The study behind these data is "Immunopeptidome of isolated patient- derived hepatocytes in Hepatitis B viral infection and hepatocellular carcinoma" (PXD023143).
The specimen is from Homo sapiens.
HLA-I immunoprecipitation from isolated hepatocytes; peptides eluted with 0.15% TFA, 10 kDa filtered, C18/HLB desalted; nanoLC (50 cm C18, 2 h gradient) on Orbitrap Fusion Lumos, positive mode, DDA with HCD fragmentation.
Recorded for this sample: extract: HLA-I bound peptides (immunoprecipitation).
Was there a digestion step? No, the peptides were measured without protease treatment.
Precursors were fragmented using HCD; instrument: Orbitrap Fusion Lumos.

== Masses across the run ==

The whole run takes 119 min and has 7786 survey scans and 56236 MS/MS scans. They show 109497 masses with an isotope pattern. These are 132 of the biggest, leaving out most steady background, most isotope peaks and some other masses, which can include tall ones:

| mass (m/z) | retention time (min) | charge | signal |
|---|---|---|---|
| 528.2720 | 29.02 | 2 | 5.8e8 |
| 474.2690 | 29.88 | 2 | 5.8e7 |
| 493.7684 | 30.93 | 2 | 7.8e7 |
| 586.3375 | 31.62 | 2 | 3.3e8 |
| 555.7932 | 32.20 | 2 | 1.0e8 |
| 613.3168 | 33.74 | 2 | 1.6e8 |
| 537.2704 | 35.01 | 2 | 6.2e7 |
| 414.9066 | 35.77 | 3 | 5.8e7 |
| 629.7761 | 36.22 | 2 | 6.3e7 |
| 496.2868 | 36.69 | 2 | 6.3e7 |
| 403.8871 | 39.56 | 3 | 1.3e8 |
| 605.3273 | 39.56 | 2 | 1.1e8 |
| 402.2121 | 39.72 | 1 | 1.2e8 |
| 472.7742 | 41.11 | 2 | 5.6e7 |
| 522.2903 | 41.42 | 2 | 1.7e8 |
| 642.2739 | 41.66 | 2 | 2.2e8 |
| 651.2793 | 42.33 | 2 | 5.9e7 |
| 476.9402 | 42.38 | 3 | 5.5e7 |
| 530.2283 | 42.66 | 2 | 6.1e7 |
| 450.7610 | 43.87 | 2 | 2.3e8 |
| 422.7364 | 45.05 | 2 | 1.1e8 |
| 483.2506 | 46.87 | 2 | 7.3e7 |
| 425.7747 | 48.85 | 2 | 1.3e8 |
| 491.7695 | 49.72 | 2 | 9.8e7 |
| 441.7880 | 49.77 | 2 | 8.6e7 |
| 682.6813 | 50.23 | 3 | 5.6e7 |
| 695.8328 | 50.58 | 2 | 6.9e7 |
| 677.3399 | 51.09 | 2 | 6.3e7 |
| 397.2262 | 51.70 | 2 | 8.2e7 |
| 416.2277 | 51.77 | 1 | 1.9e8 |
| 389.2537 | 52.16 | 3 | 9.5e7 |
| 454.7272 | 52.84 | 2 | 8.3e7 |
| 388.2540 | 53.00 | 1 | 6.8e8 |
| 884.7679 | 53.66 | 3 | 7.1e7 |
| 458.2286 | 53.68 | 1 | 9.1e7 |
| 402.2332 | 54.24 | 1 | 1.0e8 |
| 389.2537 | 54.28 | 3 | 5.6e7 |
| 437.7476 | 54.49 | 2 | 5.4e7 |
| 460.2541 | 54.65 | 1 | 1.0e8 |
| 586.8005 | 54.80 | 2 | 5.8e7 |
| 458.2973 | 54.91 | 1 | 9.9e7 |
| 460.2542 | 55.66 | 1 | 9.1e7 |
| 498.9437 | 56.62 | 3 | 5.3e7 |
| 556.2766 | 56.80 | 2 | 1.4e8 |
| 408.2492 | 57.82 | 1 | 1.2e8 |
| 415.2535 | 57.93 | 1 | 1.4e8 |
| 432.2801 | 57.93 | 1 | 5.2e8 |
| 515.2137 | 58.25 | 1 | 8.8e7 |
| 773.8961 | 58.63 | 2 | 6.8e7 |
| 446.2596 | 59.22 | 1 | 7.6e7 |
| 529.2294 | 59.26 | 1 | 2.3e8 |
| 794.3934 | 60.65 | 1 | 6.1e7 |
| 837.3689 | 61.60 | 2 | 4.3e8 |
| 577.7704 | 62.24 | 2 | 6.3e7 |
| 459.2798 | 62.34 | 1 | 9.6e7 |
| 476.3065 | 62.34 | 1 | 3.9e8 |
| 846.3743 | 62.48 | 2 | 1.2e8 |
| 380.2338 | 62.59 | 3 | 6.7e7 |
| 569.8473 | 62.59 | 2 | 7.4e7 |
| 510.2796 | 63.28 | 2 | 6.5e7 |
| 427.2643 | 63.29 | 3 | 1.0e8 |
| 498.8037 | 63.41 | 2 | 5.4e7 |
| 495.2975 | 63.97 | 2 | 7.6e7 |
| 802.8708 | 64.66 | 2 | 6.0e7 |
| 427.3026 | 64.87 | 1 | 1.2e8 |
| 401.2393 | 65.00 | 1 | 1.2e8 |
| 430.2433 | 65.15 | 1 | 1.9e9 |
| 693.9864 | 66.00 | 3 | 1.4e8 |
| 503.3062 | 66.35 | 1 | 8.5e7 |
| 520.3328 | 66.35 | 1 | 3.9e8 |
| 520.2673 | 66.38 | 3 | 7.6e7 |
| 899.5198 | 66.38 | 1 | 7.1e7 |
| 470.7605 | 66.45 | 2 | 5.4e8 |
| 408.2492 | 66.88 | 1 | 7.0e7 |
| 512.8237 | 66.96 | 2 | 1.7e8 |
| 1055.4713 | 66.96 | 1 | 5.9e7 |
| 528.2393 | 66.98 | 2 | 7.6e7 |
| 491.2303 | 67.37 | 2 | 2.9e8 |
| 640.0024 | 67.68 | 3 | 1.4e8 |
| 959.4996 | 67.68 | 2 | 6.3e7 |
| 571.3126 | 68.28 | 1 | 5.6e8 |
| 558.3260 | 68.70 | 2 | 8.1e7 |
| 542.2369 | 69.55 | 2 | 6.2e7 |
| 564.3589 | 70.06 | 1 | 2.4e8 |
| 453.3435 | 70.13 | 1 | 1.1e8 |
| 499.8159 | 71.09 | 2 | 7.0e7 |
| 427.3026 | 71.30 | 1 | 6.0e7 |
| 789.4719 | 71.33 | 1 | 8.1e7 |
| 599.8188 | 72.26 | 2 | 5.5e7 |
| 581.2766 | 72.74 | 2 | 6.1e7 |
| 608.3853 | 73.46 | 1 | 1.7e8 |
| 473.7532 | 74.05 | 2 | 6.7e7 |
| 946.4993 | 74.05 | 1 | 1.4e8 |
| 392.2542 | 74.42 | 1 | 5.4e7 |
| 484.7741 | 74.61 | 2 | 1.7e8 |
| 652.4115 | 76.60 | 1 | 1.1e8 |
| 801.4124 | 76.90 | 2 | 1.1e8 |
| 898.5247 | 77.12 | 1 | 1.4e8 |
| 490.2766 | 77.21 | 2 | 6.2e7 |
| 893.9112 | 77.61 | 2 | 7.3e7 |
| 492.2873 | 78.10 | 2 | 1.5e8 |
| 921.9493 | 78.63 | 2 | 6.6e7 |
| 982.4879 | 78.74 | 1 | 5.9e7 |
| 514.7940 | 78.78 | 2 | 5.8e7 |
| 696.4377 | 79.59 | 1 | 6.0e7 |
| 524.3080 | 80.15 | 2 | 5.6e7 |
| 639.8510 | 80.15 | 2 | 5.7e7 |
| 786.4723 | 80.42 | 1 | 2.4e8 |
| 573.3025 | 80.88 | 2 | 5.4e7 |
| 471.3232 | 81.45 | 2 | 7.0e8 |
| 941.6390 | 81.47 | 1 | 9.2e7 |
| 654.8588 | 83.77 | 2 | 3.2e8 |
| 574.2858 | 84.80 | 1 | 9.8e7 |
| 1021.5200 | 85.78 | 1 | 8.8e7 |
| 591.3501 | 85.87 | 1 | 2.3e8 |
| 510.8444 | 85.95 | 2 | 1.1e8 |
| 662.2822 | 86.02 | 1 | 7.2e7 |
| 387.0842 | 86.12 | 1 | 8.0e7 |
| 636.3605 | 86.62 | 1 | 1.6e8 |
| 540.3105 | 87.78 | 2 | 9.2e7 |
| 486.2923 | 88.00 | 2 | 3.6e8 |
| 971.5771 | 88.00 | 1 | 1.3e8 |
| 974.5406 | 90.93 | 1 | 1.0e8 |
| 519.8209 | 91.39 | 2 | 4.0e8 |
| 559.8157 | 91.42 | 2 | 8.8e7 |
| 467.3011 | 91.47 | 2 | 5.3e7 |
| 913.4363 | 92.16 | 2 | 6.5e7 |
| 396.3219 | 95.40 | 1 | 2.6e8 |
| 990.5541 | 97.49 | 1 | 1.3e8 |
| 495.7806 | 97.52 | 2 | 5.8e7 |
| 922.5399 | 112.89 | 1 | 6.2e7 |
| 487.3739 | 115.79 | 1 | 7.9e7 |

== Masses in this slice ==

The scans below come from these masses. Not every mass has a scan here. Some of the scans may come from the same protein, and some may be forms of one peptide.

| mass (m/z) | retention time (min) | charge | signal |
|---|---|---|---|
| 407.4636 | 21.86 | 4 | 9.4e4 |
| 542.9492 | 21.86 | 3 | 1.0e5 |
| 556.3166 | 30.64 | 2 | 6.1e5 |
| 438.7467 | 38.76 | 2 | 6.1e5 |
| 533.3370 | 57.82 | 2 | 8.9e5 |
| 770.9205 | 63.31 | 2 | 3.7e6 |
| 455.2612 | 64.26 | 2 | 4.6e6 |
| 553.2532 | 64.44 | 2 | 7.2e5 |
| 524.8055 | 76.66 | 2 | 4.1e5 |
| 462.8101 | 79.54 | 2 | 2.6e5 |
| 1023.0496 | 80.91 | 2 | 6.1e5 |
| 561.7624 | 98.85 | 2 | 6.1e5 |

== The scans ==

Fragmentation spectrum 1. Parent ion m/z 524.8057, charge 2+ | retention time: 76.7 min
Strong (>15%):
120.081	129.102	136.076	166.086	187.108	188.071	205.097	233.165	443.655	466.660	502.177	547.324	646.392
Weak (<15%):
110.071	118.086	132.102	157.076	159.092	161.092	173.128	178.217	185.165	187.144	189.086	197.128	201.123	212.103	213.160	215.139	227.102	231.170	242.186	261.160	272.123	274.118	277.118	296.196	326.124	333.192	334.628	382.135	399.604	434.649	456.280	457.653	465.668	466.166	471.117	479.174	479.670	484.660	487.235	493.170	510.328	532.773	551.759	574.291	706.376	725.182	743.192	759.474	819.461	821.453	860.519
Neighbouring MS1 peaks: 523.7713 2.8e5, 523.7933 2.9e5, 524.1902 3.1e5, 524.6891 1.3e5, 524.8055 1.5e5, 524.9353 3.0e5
Possible peptides: {"TSTIVTLKW": "99%"}
From: Interferon alpha/beta receptor 2 (IFNAR2, P48551)
What each peak is: imm(W) (159.092), a2 (161.092), b2 (189.086), y1 (205.097), b3-H2O (272.123), y2 (333.192), y4 (547.324), y5 (646.392), y6 (759.474), y7 (860.519)

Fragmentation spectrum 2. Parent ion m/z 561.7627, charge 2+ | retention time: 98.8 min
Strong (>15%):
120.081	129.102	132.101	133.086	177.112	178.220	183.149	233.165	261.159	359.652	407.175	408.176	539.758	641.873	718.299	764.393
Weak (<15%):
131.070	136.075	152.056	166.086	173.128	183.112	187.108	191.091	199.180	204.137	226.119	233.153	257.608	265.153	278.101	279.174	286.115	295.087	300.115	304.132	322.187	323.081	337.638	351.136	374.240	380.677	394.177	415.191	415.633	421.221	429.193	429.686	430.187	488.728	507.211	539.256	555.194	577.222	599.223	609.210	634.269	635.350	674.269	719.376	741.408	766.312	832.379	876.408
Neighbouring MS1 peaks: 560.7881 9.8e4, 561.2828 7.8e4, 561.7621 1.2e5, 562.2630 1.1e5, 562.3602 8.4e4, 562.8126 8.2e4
Possible peptides: unknown

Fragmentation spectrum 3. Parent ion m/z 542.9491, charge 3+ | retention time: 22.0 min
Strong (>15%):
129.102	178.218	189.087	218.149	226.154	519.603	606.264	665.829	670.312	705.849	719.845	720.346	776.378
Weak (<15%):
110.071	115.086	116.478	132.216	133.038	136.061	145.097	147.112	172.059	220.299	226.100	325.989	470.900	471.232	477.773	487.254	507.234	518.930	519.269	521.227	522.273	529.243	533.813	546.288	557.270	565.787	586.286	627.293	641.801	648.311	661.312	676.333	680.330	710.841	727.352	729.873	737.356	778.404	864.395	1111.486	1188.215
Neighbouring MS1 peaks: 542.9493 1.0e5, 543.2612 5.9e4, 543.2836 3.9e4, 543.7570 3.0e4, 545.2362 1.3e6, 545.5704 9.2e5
Possible peptides: {"APKAEPEKTEGAAEAK": "90%"}
From: Brain acid soluble protein 1 (BASP1, P80723)
What each peak is: y1-H2O (129.102), y1 (147.112), y2 (218.149), y15+++ (519.269), y15+++ isotope (519.603), y6 (546.288), y11-NH3++ (557.270), y11++ (565.787), y13++ (665.829), y14++ (729.873), y8 (776.378), y15++ (778.404)

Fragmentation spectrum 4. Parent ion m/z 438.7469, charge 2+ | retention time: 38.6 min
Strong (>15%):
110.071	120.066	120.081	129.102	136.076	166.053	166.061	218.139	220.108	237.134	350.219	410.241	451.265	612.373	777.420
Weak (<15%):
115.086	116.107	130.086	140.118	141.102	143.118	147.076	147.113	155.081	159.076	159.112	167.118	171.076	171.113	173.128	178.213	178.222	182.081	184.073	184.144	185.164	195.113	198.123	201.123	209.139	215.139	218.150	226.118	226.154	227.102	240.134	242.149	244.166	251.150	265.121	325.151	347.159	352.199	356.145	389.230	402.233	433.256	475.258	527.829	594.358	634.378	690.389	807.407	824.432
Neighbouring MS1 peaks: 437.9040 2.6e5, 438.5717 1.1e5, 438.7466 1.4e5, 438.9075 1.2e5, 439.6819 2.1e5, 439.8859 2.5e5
Possible peptides: {"VSKSPLVM(ox)": "85%"}
From: Cytoplasmic dynein 1 heavy chain 1 (DYNC1H1, Q14204)
What each peak is: a2 (159.112), y1 (166.053), y2-CH4SO (201.123), y2 (265.121), b4 (402.233), y4 (475.258), b6-H2O (594.358), b6 (612.373), y6 (690.389), y7 (777.420)

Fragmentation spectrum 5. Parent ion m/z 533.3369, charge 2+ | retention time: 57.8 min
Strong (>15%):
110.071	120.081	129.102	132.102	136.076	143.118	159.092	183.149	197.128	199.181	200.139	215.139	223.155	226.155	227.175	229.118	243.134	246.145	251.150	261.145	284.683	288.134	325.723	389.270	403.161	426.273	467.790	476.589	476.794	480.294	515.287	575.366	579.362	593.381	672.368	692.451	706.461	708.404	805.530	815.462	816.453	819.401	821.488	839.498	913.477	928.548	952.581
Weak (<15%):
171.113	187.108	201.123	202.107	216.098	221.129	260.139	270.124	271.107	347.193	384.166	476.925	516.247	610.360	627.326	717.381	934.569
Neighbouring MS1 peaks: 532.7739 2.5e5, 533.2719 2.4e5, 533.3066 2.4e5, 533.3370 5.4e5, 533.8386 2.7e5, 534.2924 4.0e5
Possible peptides: {"ILTKHLVEL": "99%"}
From: Serine-protein kinase ATM (ATM, Q13315)
What each peak is: imm(H) (110.071), y1 (132.102), a2 (199.181), b2 (227.175), y2-H2O (243.134), y2 (261.145), b8++ (467.790), y8++ (476.794), internal LTKH (480.294), b5-H2O (575.366), b5 (593.381), y5 (610.360), b6 (706.461), b7 (805.530), y7-H2O (821.488), y7 (839.498), b8 (934.569), y8 (952.581)

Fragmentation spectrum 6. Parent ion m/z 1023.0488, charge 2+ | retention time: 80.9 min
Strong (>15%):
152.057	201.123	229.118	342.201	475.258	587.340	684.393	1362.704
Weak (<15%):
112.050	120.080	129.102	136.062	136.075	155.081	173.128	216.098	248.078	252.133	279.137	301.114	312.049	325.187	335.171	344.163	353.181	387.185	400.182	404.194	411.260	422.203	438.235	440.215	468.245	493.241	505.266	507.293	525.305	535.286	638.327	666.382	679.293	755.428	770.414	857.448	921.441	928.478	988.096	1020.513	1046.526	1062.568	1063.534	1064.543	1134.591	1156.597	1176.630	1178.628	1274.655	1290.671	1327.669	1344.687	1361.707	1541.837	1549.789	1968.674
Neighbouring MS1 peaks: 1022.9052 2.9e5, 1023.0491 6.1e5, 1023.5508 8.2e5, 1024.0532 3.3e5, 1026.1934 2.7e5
Possible peptides: {"DILYSGSQKALNAPPGTSLI": "90%"}
From: Alanine--glyoxylate aminotransferase (AGXT, P21549)
What each peak is: imm(Y) (136.075), internal PG (155.081), a2 (201.123), internal SQ (216.098), b2 (229.118), internal PPG (252.133), b3 (342.201), internal PPGT (353.181), internal PPGTS (440.215), b4 (505.266), y6 (587.340), y7-H2O (666.382), y7 (684.393), y8 (755.428), b17++ (857.448), b10-NH3 (1046.526), b10 (1063.534), b11 (1176.630), b12 (1290.671), b13-NH3 (1344.687), b13 (1361.707)

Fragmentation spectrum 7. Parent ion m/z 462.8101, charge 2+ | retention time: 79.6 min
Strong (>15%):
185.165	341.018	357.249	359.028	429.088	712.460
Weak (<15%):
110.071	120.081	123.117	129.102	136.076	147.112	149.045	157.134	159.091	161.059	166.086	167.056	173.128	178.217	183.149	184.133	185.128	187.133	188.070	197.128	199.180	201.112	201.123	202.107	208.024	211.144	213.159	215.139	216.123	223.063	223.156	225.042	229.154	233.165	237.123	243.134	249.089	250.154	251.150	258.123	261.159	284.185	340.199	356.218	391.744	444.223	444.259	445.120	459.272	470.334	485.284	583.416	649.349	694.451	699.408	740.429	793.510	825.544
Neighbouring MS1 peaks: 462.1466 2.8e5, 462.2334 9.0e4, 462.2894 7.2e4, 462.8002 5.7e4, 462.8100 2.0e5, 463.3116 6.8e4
Possible peptides: {"VLELIPLK": "85%"}
What each peak is: y1-H2O (129.102), y1 (147.112), a2 (185.165), b2 (213.159), internal LEL (356.218), y3 (357.249), y4 (470.334), y5 (583.416), y6-H2O (694.451), y6 (712.460), y7 (825.544)

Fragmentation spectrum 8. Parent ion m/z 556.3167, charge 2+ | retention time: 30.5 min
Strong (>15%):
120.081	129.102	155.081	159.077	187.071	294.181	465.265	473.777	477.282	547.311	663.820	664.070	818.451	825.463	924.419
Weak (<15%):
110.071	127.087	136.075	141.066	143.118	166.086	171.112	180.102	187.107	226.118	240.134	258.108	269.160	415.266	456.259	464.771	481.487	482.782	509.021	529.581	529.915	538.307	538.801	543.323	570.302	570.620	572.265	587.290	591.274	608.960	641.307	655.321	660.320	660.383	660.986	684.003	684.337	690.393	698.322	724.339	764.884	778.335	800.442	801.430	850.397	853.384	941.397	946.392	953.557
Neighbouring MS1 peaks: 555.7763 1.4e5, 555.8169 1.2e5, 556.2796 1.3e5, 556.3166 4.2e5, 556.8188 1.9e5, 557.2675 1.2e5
Possible peptides: {"GTKKQFQKF": "99%"}
From: Small ribosomal subunit protein uS17 (RPS11, P62280)
What each peak is: imm(F) (120.081), b2-H2O (141.066), b2 (159.077), y1 (166.086), b3-H2O (269.160), y2 (294.181), b4 (415.266), b8-H2O++ (464.771), b8-NH3++ (465.265), b8++ (473.777), y7++ (477.282), b5 (543.323), p-H2O++ (547.311), b6 (690.393), b7-H2O (800.442), b7-NH3 (801.430), b7 (818.451), y6 (825.463), y7 (953.557)

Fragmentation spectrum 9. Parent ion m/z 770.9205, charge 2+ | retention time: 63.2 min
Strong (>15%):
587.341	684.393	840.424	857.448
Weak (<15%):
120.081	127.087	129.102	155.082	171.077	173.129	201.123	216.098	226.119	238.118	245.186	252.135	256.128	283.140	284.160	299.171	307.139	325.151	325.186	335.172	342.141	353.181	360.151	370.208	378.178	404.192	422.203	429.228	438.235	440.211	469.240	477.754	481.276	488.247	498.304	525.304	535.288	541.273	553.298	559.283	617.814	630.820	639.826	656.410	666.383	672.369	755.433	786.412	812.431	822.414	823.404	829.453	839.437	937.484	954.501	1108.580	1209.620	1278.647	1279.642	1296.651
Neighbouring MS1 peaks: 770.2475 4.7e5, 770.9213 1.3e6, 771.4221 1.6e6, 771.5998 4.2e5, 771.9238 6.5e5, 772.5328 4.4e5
Compared with scan 6, the neutral mass is about 504.26 Da lighter. The peaks in common include that scan's y6, y7 and y8. Moved by the same mass: scan 6's b10 to 559.283 (b6 here), b11 to 672.369 (b7 here), b12 to 786.412 (b8 here), b13 to 857.448 (b9 here).
Possible peptides: {"SGSQKALNAPPGTSLI": "99%"}
From: Alanine--glyoxylate aminotransferase (AGXT, P21549)
What each peak is: internal PG-CO (127.087), internal PG (155.082), internal SL-CO (173.129), internal SL (201.123), internal SQ (216.098), internal PGT-H2O (238.118), y2 (245.186), internal PPG (252.135), internal PGT (256.128), internal NAP (283.140), internal ALN (299.171), b4-H2O (342.141), internal PPGT (353.181), b4 (360.151), internal ALNA (370.208), b9++ (429.228), internal PPGTS (440.211), b10-NH3++ (469.240), b10++ (477.754), b5 (488.247), b6-H2O (541.273), internal PPGTSL (553.298), b6 (559.283), y6 (587.341), b14-H2O++ (639.826), y7-H2O (666.383), b7 (672.369), y7 (684.393), y8 (755.433), b8 (786.412), a9 (829.453), b9-H2O (839.437), b9-NH3 (840.424), b9 (857.448), b10 (954.501), b12 (1108.580), b13 (1209.620), b14-H2O (1278.647), b14-H2O isotope (1279.642), b14 (1296.651)

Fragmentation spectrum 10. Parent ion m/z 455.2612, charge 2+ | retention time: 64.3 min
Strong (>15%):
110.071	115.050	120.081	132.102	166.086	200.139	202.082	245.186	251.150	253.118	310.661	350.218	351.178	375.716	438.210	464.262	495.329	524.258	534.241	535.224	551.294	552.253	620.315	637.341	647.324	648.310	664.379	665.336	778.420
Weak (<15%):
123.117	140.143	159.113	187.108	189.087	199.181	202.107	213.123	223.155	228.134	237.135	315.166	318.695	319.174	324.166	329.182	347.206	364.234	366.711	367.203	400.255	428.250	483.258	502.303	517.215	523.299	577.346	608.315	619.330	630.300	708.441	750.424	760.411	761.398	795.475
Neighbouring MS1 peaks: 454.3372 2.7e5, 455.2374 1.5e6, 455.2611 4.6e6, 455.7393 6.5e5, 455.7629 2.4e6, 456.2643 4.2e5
Possible peptides: {"GGSNVHIIL": "99%"}
From: Fatty acid synthase (FASN, P49327)
What each peak is: imm(H) (110.071), b2 (115.050), y1 (132.102), b3 (202.082), internal HI-CO (223.155), internal VH (237.135), y2 (245.186), internal HI (251.150), b7-H2O++ (324.166), internal VHI (350.218), internal NVH (351.178), internal HII (364.234), internal SNVH (438.210), internal NVHI (464.262), y4 (495.329), a6 (524.258), b6-H2O (534.241), b6-NH3 (535.224), b6 (552.253), a7 (637.341), b7-H2O (647.324), b7-NH3 (648.310), b7 (665.336), y6 (708.441), a8 (750.424), b8-H2O (760.411), b8-NH3 (761.398), b8 (778.420), y7 (795.475)

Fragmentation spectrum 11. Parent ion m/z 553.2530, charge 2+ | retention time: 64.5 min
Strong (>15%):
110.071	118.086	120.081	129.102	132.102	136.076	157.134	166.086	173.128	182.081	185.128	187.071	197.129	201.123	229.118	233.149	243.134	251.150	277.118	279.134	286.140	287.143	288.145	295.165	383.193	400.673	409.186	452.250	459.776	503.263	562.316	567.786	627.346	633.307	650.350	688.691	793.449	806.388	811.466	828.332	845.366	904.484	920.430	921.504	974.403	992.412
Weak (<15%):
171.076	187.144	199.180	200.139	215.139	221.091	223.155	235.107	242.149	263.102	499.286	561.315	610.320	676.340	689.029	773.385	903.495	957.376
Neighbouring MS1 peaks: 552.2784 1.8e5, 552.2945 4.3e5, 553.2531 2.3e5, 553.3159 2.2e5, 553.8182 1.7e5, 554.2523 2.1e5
Possible peptides: no reliable match

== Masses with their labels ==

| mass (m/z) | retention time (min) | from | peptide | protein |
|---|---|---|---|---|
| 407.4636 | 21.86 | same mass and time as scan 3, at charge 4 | APKAEPEKTEGAAEAK | BASP1 |
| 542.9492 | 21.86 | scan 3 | APKAEPEKTEGAAEAK | BASP1 |
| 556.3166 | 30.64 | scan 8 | GTKKQFQKF | RPS11 |
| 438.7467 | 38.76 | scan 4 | VSKSPLVM(ox) | DYNC1H1 |
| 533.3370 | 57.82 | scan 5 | ILTKHLVEL | ATM |
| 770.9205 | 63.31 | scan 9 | SGSQKALNAPPGTSLI | AGXT |
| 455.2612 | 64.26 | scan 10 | GGSNVHIIL | FASN |
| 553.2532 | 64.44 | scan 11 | no label | - |
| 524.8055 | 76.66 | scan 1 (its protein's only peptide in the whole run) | TSTIVTLKW | IFNAR2 (rests on one peptide) |
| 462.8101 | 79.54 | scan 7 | VLELIPLK | - |
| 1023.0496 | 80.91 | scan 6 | DILYSGSQKALNAPPGTSLI | AGXT |
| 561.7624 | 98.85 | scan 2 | no label | - |

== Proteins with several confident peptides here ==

- Scans 6 and 9: 2 peptides of Alanine--glyoxylate aminotransferase (AGXT, P21549). These scans cover residues 201-220 of its 392 residues.